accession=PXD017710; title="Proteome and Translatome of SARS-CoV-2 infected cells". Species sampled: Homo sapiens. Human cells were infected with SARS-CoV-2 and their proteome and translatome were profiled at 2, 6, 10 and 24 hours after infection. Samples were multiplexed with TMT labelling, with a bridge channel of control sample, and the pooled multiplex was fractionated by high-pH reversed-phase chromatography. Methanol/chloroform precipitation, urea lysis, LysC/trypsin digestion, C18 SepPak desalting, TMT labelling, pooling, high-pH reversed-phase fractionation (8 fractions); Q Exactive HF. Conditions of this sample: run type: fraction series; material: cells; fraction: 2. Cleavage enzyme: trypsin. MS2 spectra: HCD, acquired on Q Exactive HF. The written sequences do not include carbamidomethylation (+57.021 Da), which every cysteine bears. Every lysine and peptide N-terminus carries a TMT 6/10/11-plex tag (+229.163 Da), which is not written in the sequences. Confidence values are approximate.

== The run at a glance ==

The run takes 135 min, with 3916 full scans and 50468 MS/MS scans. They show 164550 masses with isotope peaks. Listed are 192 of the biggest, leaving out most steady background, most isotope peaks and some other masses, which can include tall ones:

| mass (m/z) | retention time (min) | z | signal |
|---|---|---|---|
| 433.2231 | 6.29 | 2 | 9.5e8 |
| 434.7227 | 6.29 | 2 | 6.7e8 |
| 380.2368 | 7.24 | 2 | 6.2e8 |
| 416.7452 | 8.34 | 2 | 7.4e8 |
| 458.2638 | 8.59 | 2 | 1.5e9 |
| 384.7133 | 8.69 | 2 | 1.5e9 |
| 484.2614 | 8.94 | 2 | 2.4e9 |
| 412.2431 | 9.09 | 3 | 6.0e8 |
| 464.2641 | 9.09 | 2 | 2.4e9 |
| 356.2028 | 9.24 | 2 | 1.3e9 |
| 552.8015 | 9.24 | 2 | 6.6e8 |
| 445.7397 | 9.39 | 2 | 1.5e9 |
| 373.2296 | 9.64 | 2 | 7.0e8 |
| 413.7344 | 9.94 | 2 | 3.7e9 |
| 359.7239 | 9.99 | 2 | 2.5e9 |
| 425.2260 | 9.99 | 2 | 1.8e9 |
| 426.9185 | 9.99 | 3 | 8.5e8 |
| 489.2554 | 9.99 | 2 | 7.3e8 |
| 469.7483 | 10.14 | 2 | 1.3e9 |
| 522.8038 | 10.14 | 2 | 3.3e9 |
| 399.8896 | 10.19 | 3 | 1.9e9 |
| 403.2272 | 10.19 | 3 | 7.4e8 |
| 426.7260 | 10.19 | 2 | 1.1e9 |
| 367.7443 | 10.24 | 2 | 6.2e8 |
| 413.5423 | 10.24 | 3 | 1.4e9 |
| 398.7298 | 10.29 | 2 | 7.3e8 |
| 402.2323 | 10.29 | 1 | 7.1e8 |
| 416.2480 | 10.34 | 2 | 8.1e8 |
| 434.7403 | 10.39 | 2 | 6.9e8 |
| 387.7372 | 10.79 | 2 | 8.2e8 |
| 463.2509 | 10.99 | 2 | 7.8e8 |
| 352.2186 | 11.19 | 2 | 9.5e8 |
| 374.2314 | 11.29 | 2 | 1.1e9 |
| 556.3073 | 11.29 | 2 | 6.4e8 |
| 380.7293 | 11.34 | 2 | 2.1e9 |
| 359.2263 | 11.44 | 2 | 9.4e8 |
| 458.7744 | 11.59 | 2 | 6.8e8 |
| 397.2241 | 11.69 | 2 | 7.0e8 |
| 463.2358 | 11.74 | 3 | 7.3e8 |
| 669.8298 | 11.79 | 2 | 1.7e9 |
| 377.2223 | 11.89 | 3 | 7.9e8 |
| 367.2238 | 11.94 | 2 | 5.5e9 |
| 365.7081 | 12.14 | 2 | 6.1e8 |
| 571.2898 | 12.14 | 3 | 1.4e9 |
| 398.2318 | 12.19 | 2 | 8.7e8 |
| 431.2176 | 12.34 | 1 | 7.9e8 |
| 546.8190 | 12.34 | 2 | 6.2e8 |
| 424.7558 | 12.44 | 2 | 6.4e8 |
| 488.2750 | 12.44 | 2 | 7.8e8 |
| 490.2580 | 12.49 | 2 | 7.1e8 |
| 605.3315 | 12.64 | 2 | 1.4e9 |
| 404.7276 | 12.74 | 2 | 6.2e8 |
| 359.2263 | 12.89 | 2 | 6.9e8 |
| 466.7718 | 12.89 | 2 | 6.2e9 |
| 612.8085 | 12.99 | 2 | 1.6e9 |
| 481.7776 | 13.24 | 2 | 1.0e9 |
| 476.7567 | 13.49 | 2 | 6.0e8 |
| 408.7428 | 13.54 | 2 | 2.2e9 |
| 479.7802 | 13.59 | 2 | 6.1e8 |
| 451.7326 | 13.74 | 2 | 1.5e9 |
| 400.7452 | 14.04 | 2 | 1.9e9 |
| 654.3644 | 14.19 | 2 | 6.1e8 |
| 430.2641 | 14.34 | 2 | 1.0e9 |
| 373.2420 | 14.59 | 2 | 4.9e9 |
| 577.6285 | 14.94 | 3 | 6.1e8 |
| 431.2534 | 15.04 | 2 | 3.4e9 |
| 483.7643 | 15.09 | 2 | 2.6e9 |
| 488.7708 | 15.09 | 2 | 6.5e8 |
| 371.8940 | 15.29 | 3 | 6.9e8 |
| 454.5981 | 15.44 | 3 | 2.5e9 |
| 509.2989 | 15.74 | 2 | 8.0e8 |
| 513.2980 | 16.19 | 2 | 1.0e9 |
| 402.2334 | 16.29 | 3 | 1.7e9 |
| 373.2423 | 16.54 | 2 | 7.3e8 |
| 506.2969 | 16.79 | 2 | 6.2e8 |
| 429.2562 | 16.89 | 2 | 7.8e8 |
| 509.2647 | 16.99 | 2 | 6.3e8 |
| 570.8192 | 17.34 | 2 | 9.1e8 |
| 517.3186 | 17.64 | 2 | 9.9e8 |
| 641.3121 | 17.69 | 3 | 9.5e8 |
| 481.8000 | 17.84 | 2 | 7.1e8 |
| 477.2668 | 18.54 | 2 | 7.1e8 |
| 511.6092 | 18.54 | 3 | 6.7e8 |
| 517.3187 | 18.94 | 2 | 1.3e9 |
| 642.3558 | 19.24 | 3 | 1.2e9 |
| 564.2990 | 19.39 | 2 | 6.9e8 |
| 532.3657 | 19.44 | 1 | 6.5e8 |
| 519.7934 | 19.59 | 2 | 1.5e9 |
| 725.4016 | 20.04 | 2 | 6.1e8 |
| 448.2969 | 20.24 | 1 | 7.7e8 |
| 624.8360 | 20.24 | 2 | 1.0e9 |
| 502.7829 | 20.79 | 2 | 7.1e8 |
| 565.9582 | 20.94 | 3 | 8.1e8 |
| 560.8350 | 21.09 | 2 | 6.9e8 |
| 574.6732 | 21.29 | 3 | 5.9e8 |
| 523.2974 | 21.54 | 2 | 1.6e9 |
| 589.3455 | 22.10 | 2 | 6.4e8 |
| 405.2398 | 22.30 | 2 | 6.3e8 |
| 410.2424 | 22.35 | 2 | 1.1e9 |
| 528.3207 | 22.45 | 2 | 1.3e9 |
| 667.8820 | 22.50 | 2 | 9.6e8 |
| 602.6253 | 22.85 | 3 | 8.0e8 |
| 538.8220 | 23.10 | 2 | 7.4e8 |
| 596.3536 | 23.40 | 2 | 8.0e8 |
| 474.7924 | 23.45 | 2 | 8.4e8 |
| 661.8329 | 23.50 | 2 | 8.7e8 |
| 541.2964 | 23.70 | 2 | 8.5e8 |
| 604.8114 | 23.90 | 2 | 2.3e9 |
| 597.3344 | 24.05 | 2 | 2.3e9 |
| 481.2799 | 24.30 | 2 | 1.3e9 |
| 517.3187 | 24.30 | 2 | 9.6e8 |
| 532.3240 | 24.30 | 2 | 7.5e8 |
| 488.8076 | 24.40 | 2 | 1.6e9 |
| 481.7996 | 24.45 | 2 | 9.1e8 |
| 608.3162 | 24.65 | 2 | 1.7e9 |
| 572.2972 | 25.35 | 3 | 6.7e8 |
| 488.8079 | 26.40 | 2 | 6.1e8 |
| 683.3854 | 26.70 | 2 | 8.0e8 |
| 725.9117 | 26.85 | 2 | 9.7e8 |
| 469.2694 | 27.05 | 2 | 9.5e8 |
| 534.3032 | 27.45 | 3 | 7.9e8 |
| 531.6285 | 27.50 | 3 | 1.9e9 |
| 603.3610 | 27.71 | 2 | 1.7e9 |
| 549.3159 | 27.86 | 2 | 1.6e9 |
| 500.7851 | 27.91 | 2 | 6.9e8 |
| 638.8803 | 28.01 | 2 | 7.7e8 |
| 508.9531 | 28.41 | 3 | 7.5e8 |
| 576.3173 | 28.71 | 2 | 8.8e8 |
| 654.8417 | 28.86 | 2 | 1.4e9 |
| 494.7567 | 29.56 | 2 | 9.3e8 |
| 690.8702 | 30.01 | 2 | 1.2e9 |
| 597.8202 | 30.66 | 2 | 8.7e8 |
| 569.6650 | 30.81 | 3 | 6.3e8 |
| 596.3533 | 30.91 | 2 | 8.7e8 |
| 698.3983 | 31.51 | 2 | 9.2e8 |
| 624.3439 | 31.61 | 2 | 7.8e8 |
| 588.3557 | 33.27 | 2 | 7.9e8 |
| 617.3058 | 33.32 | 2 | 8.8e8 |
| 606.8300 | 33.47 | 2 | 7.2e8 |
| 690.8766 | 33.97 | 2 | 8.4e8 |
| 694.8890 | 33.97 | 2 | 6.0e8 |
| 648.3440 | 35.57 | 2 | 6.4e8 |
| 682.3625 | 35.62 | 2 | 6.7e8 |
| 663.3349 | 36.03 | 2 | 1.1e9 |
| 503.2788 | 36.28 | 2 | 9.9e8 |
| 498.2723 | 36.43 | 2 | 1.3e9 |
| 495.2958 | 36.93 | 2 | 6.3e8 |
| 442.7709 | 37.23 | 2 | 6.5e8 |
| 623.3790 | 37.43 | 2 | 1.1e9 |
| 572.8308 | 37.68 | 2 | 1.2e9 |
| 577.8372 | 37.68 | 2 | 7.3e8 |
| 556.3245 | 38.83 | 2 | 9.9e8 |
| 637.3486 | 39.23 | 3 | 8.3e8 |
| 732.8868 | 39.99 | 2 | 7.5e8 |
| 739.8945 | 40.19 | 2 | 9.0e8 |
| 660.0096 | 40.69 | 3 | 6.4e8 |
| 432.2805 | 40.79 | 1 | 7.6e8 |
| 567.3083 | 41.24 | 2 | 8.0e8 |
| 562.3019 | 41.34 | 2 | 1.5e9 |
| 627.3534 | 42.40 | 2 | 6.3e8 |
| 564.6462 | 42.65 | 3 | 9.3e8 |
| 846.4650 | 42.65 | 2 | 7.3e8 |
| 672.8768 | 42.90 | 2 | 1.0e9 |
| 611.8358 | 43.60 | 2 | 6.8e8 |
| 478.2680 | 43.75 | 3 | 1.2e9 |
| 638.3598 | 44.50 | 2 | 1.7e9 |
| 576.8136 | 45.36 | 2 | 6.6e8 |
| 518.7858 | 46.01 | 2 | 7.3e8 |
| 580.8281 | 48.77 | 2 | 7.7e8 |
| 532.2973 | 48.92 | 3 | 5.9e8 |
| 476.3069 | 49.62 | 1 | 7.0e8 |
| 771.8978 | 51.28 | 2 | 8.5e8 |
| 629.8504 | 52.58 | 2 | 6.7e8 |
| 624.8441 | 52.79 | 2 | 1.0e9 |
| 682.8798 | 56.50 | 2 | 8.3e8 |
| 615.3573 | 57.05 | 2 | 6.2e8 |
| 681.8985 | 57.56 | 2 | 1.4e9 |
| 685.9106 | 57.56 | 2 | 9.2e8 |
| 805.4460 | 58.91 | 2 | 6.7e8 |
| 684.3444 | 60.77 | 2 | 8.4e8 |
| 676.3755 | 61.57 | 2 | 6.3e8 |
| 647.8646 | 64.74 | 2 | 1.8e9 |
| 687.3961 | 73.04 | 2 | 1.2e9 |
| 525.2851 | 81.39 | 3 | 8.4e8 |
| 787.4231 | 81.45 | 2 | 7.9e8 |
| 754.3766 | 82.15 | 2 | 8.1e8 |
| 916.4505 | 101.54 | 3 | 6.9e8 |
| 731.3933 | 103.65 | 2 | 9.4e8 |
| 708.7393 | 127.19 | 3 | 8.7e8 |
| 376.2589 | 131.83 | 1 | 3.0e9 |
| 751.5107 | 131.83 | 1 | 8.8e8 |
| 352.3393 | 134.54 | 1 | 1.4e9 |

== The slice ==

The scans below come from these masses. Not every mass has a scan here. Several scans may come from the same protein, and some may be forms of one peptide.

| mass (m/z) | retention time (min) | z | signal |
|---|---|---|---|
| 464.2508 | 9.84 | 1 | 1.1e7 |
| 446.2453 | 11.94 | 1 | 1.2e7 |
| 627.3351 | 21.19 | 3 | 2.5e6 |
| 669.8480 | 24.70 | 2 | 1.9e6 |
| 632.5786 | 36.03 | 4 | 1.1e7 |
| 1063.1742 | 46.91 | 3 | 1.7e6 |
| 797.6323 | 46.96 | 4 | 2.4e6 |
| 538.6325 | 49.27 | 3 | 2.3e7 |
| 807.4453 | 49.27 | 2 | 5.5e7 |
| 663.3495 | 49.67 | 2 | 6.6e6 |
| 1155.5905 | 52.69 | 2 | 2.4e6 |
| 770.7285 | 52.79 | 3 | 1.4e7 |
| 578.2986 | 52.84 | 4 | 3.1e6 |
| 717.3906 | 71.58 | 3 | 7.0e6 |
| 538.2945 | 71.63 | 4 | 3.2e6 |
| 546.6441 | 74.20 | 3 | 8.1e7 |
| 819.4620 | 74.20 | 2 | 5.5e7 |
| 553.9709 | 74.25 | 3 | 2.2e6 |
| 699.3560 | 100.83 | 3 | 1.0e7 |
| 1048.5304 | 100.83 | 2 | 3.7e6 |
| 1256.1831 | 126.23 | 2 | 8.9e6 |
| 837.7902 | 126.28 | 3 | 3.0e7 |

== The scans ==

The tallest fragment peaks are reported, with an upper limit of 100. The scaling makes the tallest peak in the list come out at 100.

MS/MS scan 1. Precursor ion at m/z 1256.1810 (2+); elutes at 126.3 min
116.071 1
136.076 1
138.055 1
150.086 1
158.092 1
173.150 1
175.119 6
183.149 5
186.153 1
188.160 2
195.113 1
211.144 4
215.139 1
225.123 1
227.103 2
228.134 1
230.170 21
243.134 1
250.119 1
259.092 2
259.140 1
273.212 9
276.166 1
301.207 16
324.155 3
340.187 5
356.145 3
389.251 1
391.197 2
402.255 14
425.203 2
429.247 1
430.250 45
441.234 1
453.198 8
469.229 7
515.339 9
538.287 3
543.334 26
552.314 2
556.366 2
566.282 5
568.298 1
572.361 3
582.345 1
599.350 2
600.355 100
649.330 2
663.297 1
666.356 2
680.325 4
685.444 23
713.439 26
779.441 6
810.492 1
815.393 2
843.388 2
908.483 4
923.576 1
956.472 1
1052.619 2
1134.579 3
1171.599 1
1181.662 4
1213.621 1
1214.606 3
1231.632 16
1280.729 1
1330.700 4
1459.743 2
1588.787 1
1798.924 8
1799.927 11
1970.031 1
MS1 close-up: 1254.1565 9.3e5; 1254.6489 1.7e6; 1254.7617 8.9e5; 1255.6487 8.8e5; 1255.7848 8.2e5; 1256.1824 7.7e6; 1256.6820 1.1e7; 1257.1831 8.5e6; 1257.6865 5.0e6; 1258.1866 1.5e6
Rank 1: AELGIPLEEVPPEEINYLTR
Est. probability: 0.99
Identified fragments: 600.36 = b4, 430.25 = b2, 713.44 = b5, 543.33 = b3, 685.44 = a5, 230.17 = whole tag, 1231.63 = y10, 301.21 = b1, 402.26 = a2, 1799.93 = y15 isotope, 273.21 = a1, 515.34 = a3, 453.20 = PPEE internal, 1798.92 = y15, 469.23 = PLEE internal, 779.44 = y6, 175.12 = y1, 566.28 = PPEEI internal, 183.15 = IP-CO internal, 340.19 = PLE internal, 908.48 = y7, 211.14 = IP internal, 1330.70 = y11, 680.33 = PPEEIN internal, 1181.66 = b9, 572.36 = a4, 324.16 = PPE internal, 1134.58 = y9, 356.15 = PEE internal, 1214.61 = y10-NH3, 552.31 = y4, 259.09 = EE internal, 1459.74 = y12, 649.33 = y5-NH3, 1052.62 = b8, 666.36 = y5, 227.10 = PE internal, 391.20 = INY internal, 923.58 = b7, 259.14 = y2-NH3, 389.25 = y3, 195.11 = PP internal, 136.08 = imm(Y), 1280.73 = b10, 276.17 = y2, 810.49 = b6, 215.14 = LT internal, 158.09 = y1-NH3, 582.35 = b4-H2O, 243.13 = EL internal, 225.12 = EL-H2O internal, 228.13 = IN internal, 1213.62 = y10-H2O, 568.30 = PLEEV internal, 1588.79 = y13

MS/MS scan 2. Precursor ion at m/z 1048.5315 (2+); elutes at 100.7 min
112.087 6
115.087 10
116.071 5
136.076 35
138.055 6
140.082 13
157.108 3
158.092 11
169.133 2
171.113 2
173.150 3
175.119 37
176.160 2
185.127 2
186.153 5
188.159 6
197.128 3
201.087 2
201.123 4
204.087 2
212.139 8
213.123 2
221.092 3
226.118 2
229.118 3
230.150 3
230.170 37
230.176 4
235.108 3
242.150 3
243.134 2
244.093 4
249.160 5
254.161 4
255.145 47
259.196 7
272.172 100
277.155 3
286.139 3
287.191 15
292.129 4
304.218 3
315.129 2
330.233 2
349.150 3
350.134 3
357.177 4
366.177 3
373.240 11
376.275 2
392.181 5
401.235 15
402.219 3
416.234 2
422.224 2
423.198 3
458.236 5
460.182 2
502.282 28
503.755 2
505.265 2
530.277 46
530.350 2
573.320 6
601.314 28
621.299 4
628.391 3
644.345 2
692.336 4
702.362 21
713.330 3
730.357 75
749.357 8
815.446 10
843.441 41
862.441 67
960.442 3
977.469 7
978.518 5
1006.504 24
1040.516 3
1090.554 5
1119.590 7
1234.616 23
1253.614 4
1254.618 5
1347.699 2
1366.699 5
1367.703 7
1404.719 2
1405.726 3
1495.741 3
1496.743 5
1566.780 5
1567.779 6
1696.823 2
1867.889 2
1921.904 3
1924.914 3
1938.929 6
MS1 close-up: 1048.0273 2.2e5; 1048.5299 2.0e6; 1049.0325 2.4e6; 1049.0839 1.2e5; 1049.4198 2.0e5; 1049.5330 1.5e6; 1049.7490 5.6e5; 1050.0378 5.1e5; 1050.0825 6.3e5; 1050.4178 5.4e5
Rank 1: GNEAELYIDIGAYGEPR
Est. probability: 0.99
Identified fragments: 272.17 = y2, 730.36 = b5, 862.44 = y8, 255.15 = y2-NH3, 530.28 = b3, 843.44 = b6, 230.17 = whole tag, 175.12 = y1, 136.08 = imm(Y), 601.31 = b4, 502.28 = a3, 1006.50 = b7, 1234.62 = b9, 702.36 = a5, 401.24 = b2, 287.19 = b1, 158.09 = y1-NH3, 373.24 = a2, 815.45 = a6, 749.36 = y7, 977.47 = y9, 1367.70 = y12 isotope, 259.20 = a1, 1119.59 = b8, 573.32 = a4, 112.09 = imm(R-NH3), 1567.78 = y14 isotope, 392.18 = YID internal, 1090.55 = y10, 458.24 = y4, 1254.62 = y11 isotope, 1566.78 = y14, 1366.70 = y12, 249.16 = LY-CO internal, 1496.74 = y13 isotope, 692.34 = y6, 254.16 = y2-H2O, 1253.61 = y11, 621.30 = y5, 244.09 = NE internal, 201.12 = ID-CO internal, 357.18 = DIGA internal, 292.13 = GAY internal, 286.14 = DIG internal, 350.13 = YGE internal, 221.09 = YG internal, 277.16 = LY internal, 1495.74 = y13, 960.44 = y9-NH3, 157.11 = y1-H2O, 713.33 = b5-NH3, 242.15 = IGA internal, 229.12 = ID internal, 1405.73 = b11 isotope, 349.15 = GAYG internal, 235.11 = AY internal, 505.27 = LYID internal, 1404.72 = b11, 315.13 = NEA internal, 171.11 = IG internal, 243.13 = EL internal, 201.09 = EA internal, 1347.70 = b10

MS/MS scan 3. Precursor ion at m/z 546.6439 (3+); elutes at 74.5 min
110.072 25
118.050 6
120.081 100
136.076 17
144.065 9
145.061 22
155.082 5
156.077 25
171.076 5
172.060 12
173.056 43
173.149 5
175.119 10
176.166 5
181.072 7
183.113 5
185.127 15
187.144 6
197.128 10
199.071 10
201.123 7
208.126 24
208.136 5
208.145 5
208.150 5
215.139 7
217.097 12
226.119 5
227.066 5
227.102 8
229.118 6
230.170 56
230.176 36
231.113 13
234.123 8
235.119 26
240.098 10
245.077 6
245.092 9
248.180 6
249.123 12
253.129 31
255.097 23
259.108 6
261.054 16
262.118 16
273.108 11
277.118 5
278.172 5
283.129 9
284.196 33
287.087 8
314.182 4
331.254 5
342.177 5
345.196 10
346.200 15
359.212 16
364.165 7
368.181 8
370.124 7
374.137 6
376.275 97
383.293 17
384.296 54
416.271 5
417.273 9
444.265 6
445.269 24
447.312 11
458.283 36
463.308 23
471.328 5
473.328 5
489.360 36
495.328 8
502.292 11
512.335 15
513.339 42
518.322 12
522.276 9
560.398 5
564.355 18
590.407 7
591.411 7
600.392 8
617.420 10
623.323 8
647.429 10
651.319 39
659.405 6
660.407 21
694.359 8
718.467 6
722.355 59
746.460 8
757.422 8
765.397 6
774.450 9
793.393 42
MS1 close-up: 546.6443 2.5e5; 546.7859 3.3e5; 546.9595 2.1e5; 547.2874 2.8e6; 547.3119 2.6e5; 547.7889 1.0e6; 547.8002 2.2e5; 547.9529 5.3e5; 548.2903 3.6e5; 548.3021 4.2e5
Rank 1: EYEAAVEQLK
Est. probability: 0.99
Identified fragments: 376.28 = y1, 722.36 = b4, 230.17 = whole tag, 793.39 = b5, 651.32 = b3, 489.36 = y2, 136.08 = imm(Y), 359.21 = b1, 617.42 = y3, 522.28 = b2, 600.39 = y3-NH3, 623.32 = a3, 694.36 = a4, 746.46 = y4, 765.40 = a5

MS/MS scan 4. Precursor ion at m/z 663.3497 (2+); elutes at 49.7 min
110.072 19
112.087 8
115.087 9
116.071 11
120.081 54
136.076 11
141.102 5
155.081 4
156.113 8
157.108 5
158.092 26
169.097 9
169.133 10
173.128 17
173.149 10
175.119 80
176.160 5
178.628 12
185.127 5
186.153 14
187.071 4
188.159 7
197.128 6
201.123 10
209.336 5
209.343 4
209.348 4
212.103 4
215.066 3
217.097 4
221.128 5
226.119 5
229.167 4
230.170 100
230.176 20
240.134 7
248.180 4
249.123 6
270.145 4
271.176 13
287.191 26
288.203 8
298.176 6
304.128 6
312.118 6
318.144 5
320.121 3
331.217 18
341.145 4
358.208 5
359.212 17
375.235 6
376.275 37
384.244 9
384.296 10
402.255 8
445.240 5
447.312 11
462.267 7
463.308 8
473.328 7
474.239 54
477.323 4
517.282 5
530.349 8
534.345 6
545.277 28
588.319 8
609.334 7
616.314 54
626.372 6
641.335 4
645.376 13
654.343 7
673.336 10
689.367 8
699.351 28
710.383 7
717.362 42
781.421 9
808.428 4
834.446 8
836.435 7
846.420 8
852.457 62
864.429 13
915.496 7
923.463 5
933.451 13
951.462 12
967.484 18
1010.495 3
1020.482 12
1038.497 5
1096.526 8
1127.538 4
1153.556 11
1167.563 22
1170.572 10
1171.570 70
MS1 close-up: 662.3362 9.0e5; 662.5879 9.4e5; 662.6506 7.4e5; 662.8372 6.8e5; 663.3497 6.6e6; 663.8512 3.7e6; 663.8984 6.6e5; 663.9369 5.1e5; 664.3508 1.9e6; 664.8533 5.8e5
Rank 1: EDAATFSSLR
Est. probability: 0.99
Identified fragments: 230.17 = whole tag, 175.12 = y1, 852.46 = y8, 474.24 = b2, 120.08 = imm(F), 616.31 = b4, 717.36 = b5, 699.35 = b5-H2O, 545.28 = b3, 158.09 = y1-NH3, 967.48 = y9, 331.22 = a1, 359.21 = b1, 173.13 = SL-CO internal, 271.18 = y2-NH3, 864.43 = b6, 933.45 = b7-H2O, 951.46 = b7, 1020.48 = b8-H2O, 201.12 = SL internal, 781.42 = y7, 112.09 = imm(R-NH3), 834.45 = y8-H2O, 846.42 = b6-H2O, 288.20 = y2, 588.32 = a4, 689.37 = a5, 710.38 = y6, 836.44 = a6, 654.34 = parent-H2O++, 462.27 = y4, 609.33 = y5, 375.24 = y3, 249.12 = TF internal, 445.24 = y4-NH3, 358.21 = y3-NH3, 221.13 = TF-CO internal, 1038.50 = b8, 517.28 = a3, 923.46 = a7, 157.11 = y1-H2O, 187.07 = DA internal, 1010.50 = a8

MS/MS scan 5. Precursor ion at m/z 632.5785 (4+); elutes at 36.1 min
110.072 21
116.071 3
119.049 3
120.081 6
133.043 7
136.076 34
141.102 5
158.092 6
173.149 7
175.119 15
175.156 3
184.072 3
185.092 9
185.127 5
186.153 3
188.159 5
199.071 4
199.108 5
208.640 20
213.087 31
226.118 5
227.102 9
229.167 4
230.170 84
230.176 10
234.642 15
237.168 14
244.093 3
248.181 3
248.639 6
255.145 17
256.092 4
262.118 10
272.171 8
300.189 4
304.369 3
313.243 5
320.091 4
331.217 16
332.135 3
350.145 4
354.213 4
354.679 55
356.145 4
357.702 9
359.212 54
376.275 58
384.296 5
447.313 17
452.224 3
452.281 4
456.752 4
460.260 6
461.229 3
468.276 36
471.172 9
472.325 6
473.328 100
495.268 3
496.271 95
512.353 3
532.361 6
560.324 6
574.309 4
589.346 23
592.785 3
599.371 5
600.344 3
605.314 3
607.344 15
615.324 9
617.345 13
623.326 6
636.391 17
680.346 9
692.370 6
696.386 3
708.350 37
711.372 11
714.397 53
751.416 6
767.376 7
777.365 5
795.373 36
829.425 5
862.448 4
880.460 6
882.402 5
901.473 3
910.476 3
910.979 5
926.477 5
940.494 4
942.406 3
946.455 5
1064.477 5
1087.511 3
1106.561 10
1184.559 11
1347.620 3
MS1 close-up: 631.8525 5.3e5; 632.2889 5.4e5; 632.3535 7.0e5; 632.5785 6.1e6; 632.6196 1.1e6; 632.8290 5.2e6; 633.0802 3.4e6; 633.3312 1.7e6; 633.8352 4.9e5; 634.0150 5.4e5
Rank 1: EHPDPGSKDPEEDYPK
Est. probability: 0.99
Identified fragments: 473.33 = y2, 496.27 = b2, 230.17 = whole tag, 376.28 = y1, 354.68 = b4++, 359.21 = b1, 714.40 = PGSKD internal, 708.35 = b4, 468.28 = a2, 136.08 = imm(Y), 213.09 = PD internal, 110.07 = imm(H), 636.39 = y3, 331.22 = a1, 237.17 = y2++, 617.35 = GSKD internal, 711.37 = b9++, 1106.56 = y7, 185.09 = PD-CO internal, 471.17 = DPEE internal, 227.10 = PE internal, 560.32 = SKD internal, 751.42 = y4, 880.46 = y5, 248.64 = b2++, 910.98 = y12++ isotope, 599.37 = PGSK internal, 199.11 = PE-CO internal, 946.46 = b13++, 862.45 = y5-H2O, 356.15 = PEE internal, 350.15 = HPD internal, 910.48 = y12++, 901.47 = y12-H2O++

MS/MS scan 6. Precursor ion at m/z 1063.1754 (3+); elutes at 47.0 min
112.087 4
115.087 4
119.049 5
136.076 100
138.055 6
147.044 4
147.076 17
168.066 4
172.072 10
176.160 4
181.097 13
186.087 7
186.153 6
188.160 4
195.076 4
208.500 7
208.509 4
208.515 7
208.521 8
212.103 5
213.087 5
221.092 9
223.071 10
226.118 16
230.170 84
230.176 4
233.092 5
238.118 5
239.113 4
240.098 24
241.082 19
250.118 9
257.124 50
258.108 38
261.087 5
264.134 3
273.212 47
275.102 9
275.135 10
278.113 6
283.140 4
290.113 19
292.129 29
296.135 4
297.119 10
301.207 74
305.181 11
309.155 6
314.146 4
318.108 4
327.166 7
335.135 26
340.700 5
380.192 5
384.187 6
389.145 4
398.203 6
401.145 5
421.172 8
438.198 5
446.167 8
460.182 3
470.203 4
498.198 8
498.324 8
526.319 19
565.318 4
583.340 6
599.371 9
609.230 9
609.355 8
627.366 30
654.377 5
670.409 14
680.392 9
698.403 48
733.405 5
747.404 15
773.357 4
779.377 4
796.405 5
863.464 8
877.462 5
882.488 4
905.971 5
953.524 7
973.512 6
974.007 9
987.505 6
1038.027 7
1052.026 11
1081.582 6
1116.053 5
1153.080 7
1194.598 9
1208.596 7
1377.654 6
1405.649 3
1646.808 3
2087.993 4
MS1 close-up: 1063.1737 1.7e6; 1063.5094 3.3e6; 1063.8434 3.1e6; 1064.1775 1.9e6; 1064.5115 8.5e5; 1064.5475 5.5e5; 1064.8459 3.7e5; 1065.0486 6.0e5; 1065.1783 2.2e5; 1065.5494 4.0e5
Rank 1: APQTAPSAQQQRPYGYEQGQYGNYQQ
Est. probability: 0.99
Identified fragments: 136.08 = imm(Y), 230.17 = whole tag, 301.21 = b1, 257.12 = y2-H2O, 698.40 = b5, 273.21 = a1, 258.11 = y2-NH3, 627.37 = b4, 292.13 = QY internal, 335.14 = YGN internal, 526.32 = b3, 147.08 = y1, 226.12 = PQ internal, 747.40 = b12++, 670.41 = a5, 1052.03 = b17++, 172.07 = GN internal, 275.14 = y2, 680.39 = b5-H2O, 250.12 = NY-CO internal, 599.37 = a4, 221.09 = YG internal, 498.32 = a3, 498.20 = YGNY internal, 609.36 = b4-H2O, 421.17 = y3-NH3, 1208.60 = b20++, 186.09 = QG internal, 327.17 = PQT internal, 953.52 = b8, 278.11 = NY internal, 384.19 = PSAQ internal, 1081.58 = b9, 398.20 = PQTA internal, 987.51 = b16++, 309.16 = PQT-H2O internal, 1116.05 = b18++, 877.46 = b14++, 438.20 = y3, 905.97 = b15++, 882.49 = b7, 112.09 = imm(R-NH3), 314.15 = QGQ internal, 264.13 = QY-CO internal

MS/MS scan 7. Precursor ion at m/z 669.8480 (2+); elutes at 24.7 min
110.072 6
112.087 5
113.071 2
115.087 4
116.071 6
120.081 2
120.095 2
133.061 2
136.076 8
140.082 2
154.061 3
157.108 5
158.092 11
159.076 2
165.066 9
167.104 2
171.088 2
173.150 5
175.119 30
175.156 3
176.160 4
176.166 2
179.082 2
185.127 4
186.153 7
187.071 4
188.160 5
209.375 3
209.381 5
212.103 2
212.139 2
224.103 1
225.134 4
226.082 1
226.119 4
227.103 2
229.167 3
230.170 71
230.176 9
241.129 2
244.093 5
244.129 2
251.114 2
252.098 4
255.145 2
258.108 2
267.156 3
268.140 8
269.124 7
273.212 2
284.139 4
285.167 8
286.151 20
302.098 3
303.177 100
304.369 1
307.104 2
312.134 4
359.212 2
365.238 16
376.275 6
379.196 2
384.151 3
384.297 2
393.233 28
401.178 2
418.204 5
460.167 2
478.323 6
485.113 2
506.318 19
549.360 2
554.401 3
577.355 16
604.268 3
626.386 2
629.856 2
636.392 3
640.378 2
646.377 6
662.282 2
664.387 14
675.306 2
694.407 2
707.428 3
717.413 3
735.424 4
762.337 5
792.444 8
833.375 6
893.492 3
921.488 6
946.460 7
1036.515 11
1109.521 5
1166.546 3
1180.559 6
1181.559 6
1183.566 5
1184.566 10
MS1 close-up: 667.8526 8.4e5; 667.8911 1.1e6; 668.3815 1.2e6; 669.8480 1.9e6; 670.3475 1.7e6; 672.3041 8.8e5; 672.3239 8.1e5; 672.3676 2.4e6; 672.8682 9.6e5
Rank 1: YLASAGEDQR
Est. probability: 0.99
Identified fragments: 303.18 = y2, 230.17 = whole tag, 175.12 = y1, 393.23 = b1, 286.15 = y2-NH3, 506.32 = b2, 365.24 = a1, 577.36 = b3, 664.39 = b4, 158.09 = y1-NH3, 1036.52 = b8, 792.44 = b6, 285.17 = y2-H2O, 136.08 = imm(Y), 946.46 = y9, 478.32 = a2, 833.38 = y8, 646.38 = b4-H2O, 921.49 = b7, 762.34 = y7, 112.09 = imm(R-NH3), 157.11 = y1-H2O, 418.20 = y3, 244.09 = DQ internal, 735.42 = b5, 187.07 = GE internal, 185.13 = LA internal, 893.49 = a7, 636.39 = a4, 717.41 = b5-H2O, 604.27 = y5, 302.10 = GED internal, 707.43 = a5, 159.08 = AS internal, 675.31 = y6, 258.11 = AGE internal, 549.36 = a3, 401.18 = y3-NH3

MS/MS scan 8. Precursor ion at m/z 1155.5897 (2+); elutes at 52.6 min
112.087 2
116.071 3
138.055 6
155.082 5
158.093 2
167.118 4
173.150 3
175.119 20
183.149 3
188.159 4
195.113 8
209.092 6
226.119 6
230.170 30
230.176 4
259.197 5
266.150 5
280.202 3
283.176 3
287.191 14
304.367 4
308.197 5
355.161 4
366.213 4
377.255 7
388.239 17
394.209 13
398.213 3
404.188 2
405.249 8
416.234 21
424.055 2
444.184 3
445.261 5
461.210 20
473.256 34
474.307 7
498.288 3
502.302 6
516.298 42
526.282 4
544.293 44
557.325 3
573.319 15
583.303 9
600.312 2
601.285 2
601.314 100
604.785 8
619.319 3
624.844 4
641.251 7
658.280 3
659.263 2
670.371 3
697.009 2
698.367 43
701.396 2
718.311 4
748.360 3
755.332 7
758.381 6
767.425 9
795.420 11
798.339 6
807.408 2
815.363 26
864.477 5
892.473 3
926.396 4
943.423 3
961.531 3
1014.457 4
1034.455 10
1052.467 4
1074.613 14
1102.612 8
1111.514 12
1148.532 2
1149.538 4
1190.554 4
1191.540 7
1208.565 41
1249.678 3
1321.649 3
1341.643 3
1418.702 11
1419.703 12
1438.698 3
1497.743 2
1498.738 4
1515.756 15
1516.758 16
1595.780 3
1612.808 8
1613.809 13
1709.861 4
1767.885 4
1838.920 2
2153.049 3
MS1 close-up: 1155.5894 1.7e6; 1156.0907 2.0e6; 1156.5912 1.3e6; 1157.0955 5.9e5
Rank 1: GEGAGPPPPLPPAQPGAEGGGDR
Est. probability: 0.99
Identified fragments: 601.31 = b5, 544.29 = b4, 698.37 = b6, 516.30 = a4, 1208.57 = y13, 473.26 = b3, 230.17 = whole tag, 815.36 = y9, 416.23 = b2, 461.21 = y5, 175.12 = y1, 388.24 = a2, 1516.76 = y16 isotope, 1515.76 = y16, 573.32 = a5, 287.19 = b1, 1074.61 = a10, 394.21 = PPAQ internal, 1613.81 = y17 isotope, 1419.70 = y15 isotope, 1111.51 = y12, 795.42 = b7, 1418.70 = y15, 583.30 = b5-H2O, 767.43 = a7, 1102.61 = b10, 405.25 = PPPL internal, 604.79 = y13++, 195.11 = PP internal, 1612.81 = y17, 1191.54 = y13-NH3, 502.30 = PPPPL internal, 798.34 = y9-NH3, 226.12 = QP internal, 758.38 = y16++, 266.15 = PPA internal, 864.48 = a8, 155.08 = GP internal, 445.26 = a3, 259.20 = a1, 308.20 = PPL internal, 1190.55 = y13-H2O, 1709.86 = y18, 355.16 = PGAE internal, 167.12 = PP-CO internal, 718.31 = y8, 1014.46 = y11, 1498.74 = y16-NH3, 926.40 = y10-NH3, 526.28 = b4-H2O, 1321.65 = y14, 444.18 = y5-NH3, 943.42 = y10, 670.37 = a6, 1595.78 = y17-NH3, 892.47 = b8, 158.09 = y1-NH3, 404.19 = y4, 112.09 = imm(R-NH3), 1497.74 = y16-H2O

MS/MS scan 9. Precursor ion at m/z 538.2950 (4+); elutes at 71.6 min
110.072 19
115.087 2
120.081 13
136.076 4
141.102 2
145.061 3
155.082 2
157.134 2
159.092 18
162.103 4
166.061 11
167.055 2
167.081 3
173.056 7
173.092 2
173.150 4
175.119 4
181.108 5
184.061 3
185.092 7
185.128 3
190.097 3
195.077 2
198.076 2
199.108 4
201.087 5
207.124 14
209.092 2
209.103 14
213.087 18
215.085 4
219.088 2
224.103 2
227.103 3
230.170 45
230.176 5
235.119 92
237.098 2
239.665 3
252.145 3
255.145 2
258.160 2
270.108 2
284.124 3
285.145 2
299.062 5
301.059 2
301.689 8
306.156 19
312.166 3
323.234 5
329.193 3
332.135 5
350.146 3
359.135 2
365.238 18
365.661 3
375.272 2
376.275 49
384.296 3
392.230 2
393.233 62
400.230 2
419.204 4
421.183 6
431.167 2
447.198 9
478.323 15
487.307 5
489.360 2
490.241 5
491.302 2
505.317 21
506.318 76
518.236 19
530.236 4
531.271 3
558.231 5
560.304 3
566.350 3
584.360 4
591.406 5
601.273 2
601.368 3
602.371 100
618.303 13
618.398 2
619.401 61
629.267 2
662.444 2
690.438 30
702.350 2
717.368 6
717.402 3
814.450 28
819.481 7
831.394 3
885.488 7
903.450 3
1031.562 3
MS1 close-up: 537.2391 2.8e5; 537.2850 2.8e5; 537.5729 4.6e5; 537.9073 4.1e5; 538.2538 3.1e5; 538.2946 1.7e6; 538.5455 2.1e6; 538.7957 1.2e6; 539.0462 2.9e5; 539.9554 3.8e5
Rank 1: YILAEPDPHAPDPEK
Est. probability: 0.99
Identified fragments: 602.37 = y3, 235.12 = PH internal, 506.32 = b2, 393.23 = b1, 619.40 = b3, 376.28 = y1, 230.17 = whole tag, 690.44 = b4, 814.45 = y5, 505.32 = y2, 518.24 = PDPHA internal, 110.07 = imm(H), 306.16 = PHA internal, 213.09 = PD internal, 365.24 = a1, 478.32 = a2, 209.10 = HA internal, 207.12 = PH-CO internal, 447.20 = PDPH internal, 301.69 = y3++, 885.49 = y6, 819.48 = b5, 185.09 = PD-CO internal, 421.18 = DPHA internal, 201.09 = AE internal, 591.41 = a3, 181.11 = HA-CO internal, 487.31 = y2-H2O, 136.08 = imm(Y), 584.36 = y3-H2O, 199.11 = EP-CO internal, 284.12 = APD internal, 560.30 = y8++, 717.40 = y4, 227.10 = EP internal, 350.15 = DPH internal, 1031.56 = b7, 185.13 = LA internal, 173.09 = AE-CO internal, 209.09 = EP-H2O internal, 662.44 = a4, 157.13 = LA-CO internal

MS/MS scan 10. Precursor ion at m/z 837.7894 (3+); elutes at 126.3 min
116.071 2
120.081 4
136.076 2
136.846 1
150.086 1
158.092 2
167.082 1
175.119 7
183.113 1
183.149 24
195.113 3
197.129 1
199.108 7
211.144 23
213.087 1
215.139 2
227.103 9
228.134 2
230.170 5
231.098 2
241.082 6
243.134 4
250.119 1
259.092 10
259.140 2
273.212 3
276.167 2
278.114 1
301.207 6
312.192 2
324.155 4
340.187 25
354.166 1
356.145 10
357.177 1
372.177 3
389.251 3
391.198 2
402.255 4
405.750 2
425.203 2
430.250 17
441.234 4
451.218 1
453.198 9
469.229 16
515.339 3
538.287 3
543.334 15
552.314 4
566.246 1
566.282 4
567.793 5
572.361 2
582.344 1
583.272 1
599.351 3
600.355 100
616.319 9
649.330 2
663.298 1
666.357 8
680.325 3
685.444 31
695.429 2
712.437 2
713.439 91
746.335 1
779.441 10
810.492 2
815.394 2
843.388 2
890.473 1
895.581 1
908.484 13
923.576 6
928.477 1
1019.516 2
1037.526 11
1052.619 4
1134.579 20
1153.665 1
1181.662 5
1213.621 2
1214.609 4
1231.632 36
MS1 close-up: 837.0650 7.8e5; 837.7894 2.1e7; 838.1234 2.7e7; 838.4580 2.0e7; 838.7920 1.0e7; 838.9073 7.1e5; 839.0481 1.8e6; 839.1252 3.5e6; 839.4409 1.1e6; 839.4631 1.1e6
The same neutral mass as scan 1, at another charge and at about the same time. The peaks in common include scan 1's y2, y3, y4, y5, y6, y7, y9 and y10.
Rank 1: AELGIPLEEVPPEEINYLTR
Est. probability: 0.99
Identified fragments: 600.36 = b4, 713.44 = b5, 1231.63 = y10, 685.44 = a5, 340.19 = PLE internal, 183.15 = IP-CO internal, 211.14 = IP internal, 1134.58 = y9, 430.25 = b2, 469.23 = PLEE internal, 543.33 = b3, 908.48 = y7, 1037.53 = y8, 779.44 = y6, 259.09 = EE internal, 356.15 = PEE internal, 453.20 = PPEE internal, 616.32 = y10++, 227.10 = PE internal, 666.36 = y5, 175.12 = y1, 199.11 = PE-CO internal, 923.58 = b7, 241.08 = EE-H2O internal, 301.21 = b1, 567.79 = y9++, 1181.66 = b9, 230.17 = whole tag, 1052.62 = b8, 402.26 = a2, 566.28 = PPEEI internal, 552.31 = y4, 324.16 = PPE internal, 243.13 = EL internal, 1214.61 = y10-NH3, 515.34 = a3, 372.18 = LEE internal, 680.33 = PPEEIN internal, 195.11 = PP internal, 273.21 = a1, 389.25 = y3, 276.17 = y2, 810.49 = b6, 649.33 = y5-NH3, 1213.62 = y10-H2O, 391.20 = INY internal, 259.14 = y2-NH3, 231.10 = EE-CO internal, 1019.52 = y8-H2O, 572.36 = a4, 136.08 = imm(Y), 695.43 = b5-H2O, 158.09 = y1-NH3, 228.13 = IN internal, 215.14 = LT internal, 746.34 = PEEINY internal, 583.27 = PEEIN internal, 278.11 = NY internal, 1153.67 = a9, 890.47 = y7-H2O, 250.12 = NY-CO internal, 895.58 = a7, 354.17 = LEE-H2O internal, 582.34 = b4-H2O, 197.13 = VP internal, 357.18 = EIN internal

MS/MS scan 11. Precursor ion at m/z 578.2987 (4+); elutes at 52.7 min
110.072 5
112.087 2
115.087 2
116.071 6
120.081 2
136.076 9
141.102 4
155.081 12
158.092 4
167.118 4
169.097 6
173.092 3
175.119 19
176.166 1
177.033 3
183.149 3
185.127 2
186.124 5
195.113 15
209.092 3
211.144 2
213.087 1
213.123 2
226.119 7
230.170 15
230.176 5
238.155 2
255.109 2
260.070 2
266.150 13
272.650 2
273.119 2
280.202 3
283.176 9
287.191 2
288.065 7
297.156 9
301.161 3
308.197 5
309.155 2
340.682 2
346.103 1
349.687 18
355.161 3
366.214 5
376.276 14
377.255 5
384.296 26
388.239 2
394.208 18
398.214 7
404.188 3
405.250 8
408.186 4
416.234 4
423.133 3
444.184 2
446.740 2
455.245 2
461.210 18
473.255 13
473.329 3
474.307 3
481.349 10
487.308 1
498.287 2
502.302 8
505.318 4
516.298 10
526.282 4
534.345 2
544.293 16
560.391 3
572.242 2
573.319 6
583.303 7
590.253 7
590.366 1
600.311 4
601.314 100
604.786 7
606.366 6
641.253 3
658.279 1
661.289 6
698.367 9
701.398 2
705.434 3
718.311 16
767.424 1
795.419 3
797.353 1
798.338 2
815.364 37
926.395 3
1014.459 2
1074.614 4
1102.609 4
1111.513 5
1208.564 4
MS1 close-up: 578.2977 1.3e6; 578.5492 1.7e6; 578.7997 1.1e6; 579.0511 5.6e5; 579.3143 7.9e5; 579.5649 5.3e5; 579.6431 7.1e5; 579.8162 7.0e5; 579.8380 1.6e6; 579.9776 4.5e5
The same neutral mass as scan 8, at another charge and at about the same time. Shared peaks include scan 8's y4, y5, y8, y9, y11, y12, y13 and y13++.
Rank 1: GEGAGPPPPLPPAQPGAEGGGDR
Est. probability: 0.99
Identified fragments: 601.31 = b5, 815.36 = y9, 175.12 = y1, 394.21 = PPAQ internal, 461.21 = y5, 544.29 = b4, 718.31 = y8, 230.17 = whole tag, 195.11 = PP internal, 473.26 = b3, 266.15 = PPA internal, 155.08 = GP internal, 516.30 = a4, 297.16 = PAQ internal, 698.37 = b6, 405.25 = PPPL internal, 502.30 = PPPPL internal, 583.30 = b5-H2O, 604.79 = y13++, 226.12 = QP internal, 590.25 = y6, 661.29 = y7, 573.32 = a5, 169.10 = PA internal, 308.20 = PPL internal, 1111.51 = y12, 1102.61 = b10, 167.12 = PP-CO internal, 408.19 = y9++, 1208.56 = y13, 158.09 = y1-NH3, 141.10 = PA-CO internal, 416.23 = b2, 526.28 = b4-H2O, 1074.61 = a10, 355.16 = PGAE internal, 183.15 = PL-CO internal, 795.42 = b7, 926.40 = y10-NH3, 404.19 = y4, 1014.46 = y11, 444.18 = y5-NH3, 287.19 = b1, 211.14 = PL internal, 273.12 = y2-NH3, 388.24 = a2, 572.24 = y6-H2O, 798.34 = y9-NH3, 455.25 = b3-H2O, 112.09 = imm(R-NH3), 797.35 = y9-H2O, 767.42 = a7

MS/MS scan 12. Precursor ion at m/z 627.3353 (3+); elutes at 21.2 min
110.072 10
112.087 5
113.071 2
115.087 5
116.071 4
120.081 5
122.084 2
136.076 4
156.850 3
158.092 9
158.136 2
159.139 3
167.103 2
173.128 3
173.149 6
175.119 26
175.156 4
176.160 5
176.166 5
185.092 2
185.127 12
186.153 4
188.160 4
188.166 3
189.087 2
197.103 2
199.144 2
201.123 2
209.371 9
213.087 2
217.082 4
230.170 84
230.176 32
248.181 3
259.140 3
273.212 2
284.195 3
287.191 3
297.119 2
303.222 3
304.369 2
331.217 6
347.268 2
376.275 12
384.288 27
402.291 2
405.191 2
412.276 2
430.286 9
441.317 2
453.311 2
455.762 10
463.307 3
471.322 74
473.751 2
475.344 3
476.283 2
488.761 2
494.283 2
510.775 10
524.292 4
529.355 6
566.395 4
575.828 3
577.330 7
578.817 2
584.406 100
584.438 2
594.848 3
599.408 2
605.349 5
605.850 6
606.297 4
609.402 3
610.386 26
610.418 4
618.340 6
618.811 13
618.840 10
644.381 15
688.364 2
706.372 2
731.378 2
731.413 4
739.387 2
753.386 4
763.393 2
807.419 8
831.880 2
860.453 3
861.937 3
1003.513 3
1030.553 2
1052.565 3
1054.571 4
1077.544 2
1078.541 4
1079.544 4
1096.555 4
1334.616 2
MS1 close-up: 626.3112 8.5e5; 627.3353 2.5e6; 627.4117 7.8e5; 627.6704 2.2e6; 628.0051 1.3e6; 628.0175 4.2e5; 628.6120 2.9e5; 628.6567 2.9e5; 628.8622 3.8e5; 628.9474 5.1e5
Rank 1: TVVDSEGRTETTVTR
Est. probability: 0.99
Identified fragments: 230.17 = whole tag, 175.12 = y1, 644.38 = b4, 618.81 = y11++, 510.78 = y9++, 158.09 = y1-NH3, 430.29 = b2, 807.42 = y7, 577.33 = y5, 331.22 = b1, 529.36 = b3, 112.09 = imm(R-NH3), 731.41 = b5, 753.39 = b12++, 1003.51 = y9-NH3, 303.22 = a1, 259.14 = y2-NH3, 860.45 = b6, 476.28 = y4, 706.37 = y6, 688.36 = y6-H2O, 412.28 = b2-H2O, 578.82 = b9-H2O++, 1334.62 = y12-NH3, 402.29 = a2, 473.75 = y8-NH3++

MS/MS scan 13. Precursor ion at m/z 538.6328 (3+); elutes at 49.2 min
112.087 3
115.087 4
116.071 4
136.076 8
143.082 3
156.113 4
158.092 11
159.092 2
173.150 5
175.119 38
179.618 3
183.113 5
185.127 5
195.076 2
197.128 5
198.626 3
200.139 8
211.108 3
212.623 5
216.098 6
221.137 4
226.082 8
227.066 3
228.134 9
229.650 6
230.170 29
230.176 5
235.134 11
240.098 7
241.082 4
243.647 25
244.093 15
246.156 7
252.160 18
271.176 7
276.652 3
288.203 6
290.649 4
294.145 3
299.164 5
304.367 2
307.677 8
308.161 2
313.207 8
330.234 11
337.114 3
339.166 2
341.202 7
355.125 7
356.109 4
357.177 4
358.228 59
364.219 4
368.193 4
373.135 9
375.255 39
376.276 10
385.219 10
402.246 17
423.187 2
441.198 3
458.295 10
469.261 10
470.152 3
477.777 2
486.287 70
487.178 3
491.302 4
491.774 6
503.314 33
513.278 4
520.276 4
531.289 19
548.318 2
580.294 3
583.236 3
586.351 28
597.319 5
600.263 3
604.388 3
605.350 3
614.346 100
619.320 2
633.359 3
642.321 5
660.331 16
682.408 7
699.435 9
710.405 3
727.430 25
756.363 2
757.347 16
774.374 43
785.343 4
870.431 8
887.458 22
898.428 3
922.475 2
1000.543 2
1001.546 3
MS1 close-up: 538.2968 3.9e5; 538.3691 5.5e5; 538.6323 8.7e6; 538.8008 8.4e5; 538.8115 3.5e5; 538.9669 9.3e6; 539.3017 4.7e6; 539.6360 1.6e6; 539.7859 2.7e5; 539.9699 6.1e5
Rank 1: QQQLLNEENLR
Est. probability: 0.99
Identified fragments: 614.35 = b3, 486.29 = b2, 358.23 = b1, 774.37 = y6, 175.12 = y1, 230.17 = whole tag, 586.35 = a3, 727.43 = b4, 887.46 = y7, 531.29 = y4, 402.25 = y3, 660.33 = y5, 757.35 = y6-NH3, 244.09 = NE internal, 158.09 = y1-NH3, 330.23 = a1, 469.26 = b2-NH3, 385.22 = y3-NH3, 458.30 = a2, 699.44 = a4, 373.14 = NEE internal, 228.13 = LN internal, 200.14 = LN-CO internal, 870.43 = y7-NH3, 226.08 = NE-H2O internal, 271.18 = y2-NH3, 355.13 = NEE-H2O internal, 288.20 = y2, 216.10 = NE-CO internal, 491.77 = y8-H2O++, 597.32 = b3-NH3, 642.32 = y5-H2O, 357.18 = LNE internal, 513.28 = y4-H2O, 487.18 = NEEN internal, 112.09 = imm(R-NH3), 710.41 = b4-NH3, 756.36 = y6-H2O, 339.17 = LNE-H2O internal, 1000.54 = y8

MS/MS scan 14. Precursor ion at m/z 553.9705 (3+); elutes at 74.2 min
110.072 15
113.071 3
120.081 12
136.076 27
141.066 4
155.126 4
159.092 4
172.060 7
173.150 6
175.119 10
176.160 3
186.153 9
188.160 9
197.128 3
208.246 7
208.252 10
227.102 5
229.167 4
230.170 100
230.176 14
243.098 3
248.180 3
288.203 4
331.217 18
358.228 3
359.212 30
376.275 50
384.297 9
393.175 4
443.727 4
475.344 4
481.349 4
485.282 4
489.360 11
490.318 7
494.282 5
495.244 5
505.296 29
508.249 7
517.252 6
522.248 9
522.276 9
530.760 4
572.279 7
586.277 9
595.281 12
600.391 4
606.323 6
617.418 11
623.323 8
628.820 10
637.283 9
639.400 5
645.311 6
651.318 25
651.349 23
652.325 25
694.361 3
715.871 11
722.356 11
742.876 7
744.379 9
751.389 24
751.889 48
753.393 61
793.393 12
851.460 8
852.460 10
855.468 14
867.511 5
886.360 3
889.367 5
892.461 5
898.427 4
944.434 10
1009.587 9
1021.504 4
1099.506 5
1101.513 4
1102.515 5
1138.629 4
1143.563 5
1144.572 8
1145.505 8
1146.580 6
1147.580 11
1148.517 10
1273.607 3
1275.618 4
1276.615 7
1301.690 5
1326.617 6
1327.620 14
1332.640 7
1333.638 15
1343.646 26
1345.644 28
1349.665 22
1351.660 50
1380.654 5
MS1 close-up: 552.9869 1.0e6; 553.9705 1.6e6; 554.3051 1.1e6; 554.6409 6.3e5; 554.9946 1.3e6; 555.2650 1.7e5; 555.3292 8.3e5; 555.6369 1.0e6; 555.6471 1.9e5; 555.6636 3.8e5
Relative to scan 3, the neutral mass is about 21.98 Da heavier. The peaks in common include scan 3's b1, b2, b3, b4, b5, y1, y2 and y3.
Rank 1: EYEAAVEQLK with a sodium ion in place of a proton (+21.982 Da); the site is not settled
Est. probability: 0.90
Identified fragments: 230.17 = whole tag, 376.28 = y1, 359.21 = b1, 505.30 = y7++, 136.08 = imm(Y), 651.32 = b3, 651.35 = y9++, 331.22 = a1, 793.39 = b5, 617.42 = y3, 722.36 = b4, 489.36 = y2, 1009.59 = y7, 522.28 = b2, 623.32 = a3, 892.46 = b6, 494.28 = a2, 867.51 = y5, 1301.69 = y9, 1138.63 = y8, 393.18 = E(+21.98)QL internal, 600.39 = y3-NH3, 694.36 = a4

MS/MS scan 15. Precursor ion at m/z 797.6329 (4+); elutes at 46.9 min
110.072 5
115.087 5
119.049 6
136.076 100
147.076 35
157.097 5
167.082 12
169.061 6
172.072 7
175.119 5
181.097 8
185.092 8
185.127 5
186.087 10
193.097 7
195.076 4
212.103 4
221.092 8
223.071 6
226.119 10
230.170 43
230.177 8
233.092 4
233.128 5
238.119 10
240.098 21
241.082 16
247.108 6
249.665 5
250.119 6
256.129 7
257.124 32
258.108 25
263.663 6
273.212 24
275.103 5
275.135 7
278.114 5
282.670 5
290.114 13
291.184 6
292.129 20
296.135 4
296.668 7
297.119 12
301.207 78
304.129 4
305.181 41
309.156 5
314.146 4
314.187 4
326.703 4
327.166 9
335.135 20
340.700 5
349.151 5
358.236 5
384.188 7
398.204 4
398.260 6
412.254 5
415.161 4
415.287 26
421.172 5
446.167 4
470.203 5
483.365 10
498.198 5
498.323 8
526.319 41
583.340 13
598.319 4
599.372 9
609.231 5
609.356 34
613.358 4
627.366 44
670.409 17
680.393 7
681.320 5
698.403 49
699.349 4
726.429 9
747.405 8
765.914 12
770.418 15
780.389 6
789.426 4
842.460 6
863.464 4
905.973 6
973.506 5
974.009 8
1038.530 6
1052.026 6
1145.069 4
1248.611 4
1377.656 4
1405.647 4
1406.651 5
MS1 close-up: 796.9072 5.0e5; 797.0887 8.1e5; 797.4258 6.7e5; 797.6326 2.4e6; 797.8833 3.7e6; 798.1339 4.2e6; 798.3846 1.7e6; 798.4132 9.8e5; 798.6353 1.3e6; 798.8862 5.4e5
The same neutral mass as scan 6, in a different charge state and at about the same time. Recurring here: scan 6's b3, b4, b5, b12++, b15++, b17++, y1 and y2.
Rank 1: APQTAPSAQQQRPYGYEQGQYGNYQQ
Est. probability: 0.90
Identified fragments: 136.08 = imm(Y), 301.21 = b1, 698.40 = b5, 627.37 = b4, 230.17 = whole tag, 526.32 = b3, 147.08 = y1, 609.36 = b4-H2O, 257.12 = y2-H2O, 258.11 = y2-NH3, 273.21 = a1, 335.14 = YGN internal, 292.13 = QY internal, 670.41 = a5, 167.08 = PS-H2O internal, 238.12 = APS-H2O internal, 186.09 = QG internal, 226.12 = PQ internal, 327.17 = PQT internal, 599.37 = a4, 747.41 = b12++, 221.09 = YG internal, 185.09 = PS internal, 498.32 = a3, 680.39 = b5-H2O, 384.19 = PSAQ internal, 256.13 = APS internal, 172.07 = GN internal, 275.14 = y2, 193.10 = YG-CO internal, 398.26 = b2, 1052.03 = b17++, 250.12 = NY-CO internal, 905.97 = b15++, 278.11 = NY internal, 421.17 = y3-NH3, 498.20 = YGNY internal, 157.10 = PS-CO internal, 309.16 = PQT-H2O internal, 349.15 = GQY internal, 314.15 = QGQ internal, 398.20 = PQTA internal

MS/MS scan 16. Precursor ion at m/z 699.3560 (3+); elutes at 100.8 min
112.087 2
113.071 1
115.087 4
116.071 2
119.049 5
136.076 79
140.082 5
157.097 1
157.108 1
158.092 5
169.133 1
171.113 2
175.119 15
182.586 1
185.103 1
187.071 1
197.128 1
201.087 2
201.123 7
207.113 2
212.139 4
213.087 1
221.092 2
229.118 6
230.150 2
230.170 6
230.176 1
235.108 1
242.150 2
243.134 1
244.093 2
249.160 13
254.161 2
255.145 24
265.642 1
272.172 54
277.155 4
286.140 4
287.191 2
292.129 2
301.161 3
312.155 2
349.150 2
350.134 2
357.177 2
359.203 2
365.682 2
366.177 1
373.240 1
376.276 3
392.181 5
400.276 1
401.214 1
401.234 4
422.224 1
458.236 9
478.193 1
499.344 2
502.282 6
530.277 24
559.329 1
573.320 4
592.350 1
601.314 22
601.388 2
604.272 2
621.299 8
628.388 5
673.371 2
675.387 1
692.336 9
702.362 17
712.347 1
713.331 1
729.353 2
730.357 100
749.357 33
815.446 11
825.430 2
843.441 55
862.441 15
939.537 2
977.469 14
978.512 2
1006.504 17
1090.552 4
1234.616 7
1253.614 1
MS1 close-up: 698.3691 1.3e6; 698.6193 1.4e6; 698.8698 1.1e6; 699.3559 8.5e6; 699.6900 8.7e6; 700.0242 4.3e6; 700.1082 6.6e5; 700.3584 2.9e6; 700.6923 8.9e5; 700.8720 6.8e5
The same neutral mass as scan 2, in a different charge state and at about the same time. Recurring here: that scan's y4, y5, y6, y7, y8, y9, y10 and y11.
Rank 1: GNEAELYIDIGAYGEPR
Est. probability: 0.99
Identified fragments: 730.36 = b5, 136.08 = imm(Y), 843.44 = b6, 272.17 = y2, 749.36 = y7, 255.15 = y2-NH3, 530.28 = b3, 601.31 = b4, 702.36 = a5, 1006.50 = b7, 175.12 = y1, 862.44 = y8, 977.47 = y9, 249.16 = LY-CO internal, 815.45 = a6, 692.34 = y6, 458.24 = y4, 621.30 = y5, 201.12 = ID-CO internal, 1234.62 = b9, 229.12 = ID internal, 502.28 = a3, 230.17 = whole tag, 158.09 = y1-NH3, 392.18 = YID internal, 286.14 = DIG internal, 401.23 = b2, 1090.55 = y10, 277.16 = LY internal, 573.32 = a4, 978.51 = a7, 221.09 = YG internal, 112.09 = imm(R-NH3), 201.09 = EA internal, 292.13 = GAY internal, 207.11 = AY-CO internal, 287.19 = b1, 350.13 = YGE internal, 244.09 = NE internal, 171.11 = IG internal, 242.15 = IGA internal, 254.16 = y2-H2O, 357.18 = DIGA internal, 825.43 = b6-H2O, 604.27 = y5-NH3, 349.15 = GAYG internal, 366.18 = y7-H2O++, 712.35 = b5-H2O, 187.07 = GE internal, 401.21 = y3, 243.13 = EL internal, 157.11 = y1-H2O, 1253.61 = y11, 373.24 = a2, 235.11 = AY internal, 713.33 = b5-NH3

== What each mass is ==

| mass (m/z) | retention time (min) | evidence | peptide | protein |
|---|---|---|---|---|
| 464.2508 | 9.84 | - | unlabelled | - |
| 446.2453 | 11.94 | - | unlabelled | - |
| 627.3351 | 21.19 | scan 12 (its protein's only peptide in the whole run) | TVVDSEGRTETTVTR | HAX1 (rests on one peptide) |
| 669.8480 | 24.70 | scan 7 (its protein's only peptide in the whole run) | YLASAGEDQR | TAF5L (rests on one peptide) |
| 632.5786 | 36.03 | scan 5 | EHPDPGSKDPEEDYPK | ASH2L |
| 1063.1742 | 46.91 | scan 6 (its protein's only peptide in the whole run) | APQTAPSAQQQRPYGYEQGQYGNYQQ | SS18L1 (rests on one peptide) |
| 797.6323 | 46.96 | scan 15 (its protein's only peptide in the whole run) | APQTAPSAQQQRPYGYEQGQYGNYQQ | SS18L1 (rests on one peptide) |
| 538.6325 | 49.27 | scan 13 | QQQLLNEENLR | ATAD3A (or a close relative) |
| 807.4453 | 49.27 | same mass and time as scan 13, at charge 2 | QQQLLNEENLR | ATAD3A (or a close relative) |
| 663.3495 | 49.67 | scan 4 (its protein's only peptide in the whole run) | EDAATFSSLR | BICD1 (or a close relative) (rests on one peptide) |
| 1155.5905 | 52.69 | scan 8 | GEGAGPPPPLPPAQPGAEGGGDR | ATAD3A (or a close relative) |
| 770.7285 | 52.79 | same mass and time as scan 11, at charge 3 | GEGAGPPPPLPPAQPGAEGGGDR | ATAD3A (or a close relative) |
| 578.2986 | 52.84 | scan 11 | GEGAGPPPPLPPAQPGAEGGGDR | ATAD3A (or a close relative) |
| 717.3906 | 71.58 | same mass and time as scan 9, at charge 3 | YILAEPDPHAPDPEK | ASH2L |
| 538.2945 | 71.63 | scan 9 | YILAEPDPHAPDPEK | ASH2L |
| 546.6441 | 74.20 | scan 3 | EYEAAVEQLK | ATAD3A (or a close relative) |
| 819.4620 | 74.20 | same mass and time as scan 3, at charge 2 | EYEAAVEQLK | ATAD3A (or a close relative) |
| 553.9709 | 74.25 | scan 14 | EYEAAVEQLK, carrying a sodium ion in place of a proton (+21.982 Da) at an undetermined site | ATAD3A (or a close relative) |
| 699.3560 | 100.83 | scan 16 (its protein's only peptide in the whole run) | GNEAELYIDIGAYGEPR | DHCR24 (rests on one peptide) |
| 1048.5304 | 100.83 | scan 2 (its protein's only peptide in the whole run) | GNEAELYIDIGAYGEPR | DHCR24 (rests on one peptide) |
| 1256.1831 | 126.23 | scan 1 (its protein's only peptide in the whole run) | AELGIPLEEVPPEEINYLTR | IDI1 (rests on one peptide) |
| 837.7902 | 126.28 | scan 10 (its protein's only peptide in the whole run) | AELGIPLEEVPPEEINYLTR | IDI1 (rests on one peptide) |

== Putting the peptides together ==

- Scans 3, 8, 11, 13 and 14: 3 peptides of ATPase family AAA domain-containing protein 3A (ATAD3A, Q9NVI7). These scans cover residues 13-35, 95-104 and 147-157 of its 586 residues. Each could also come from a close relative.
- Scans 5 and 9: 2 peptides of Set1/Ash2 histone methyltransferase complex subunit ASH2 (ASH2L, Q9UBL3). These scans cover residues 238-253 and 343-357 of its 628 residues.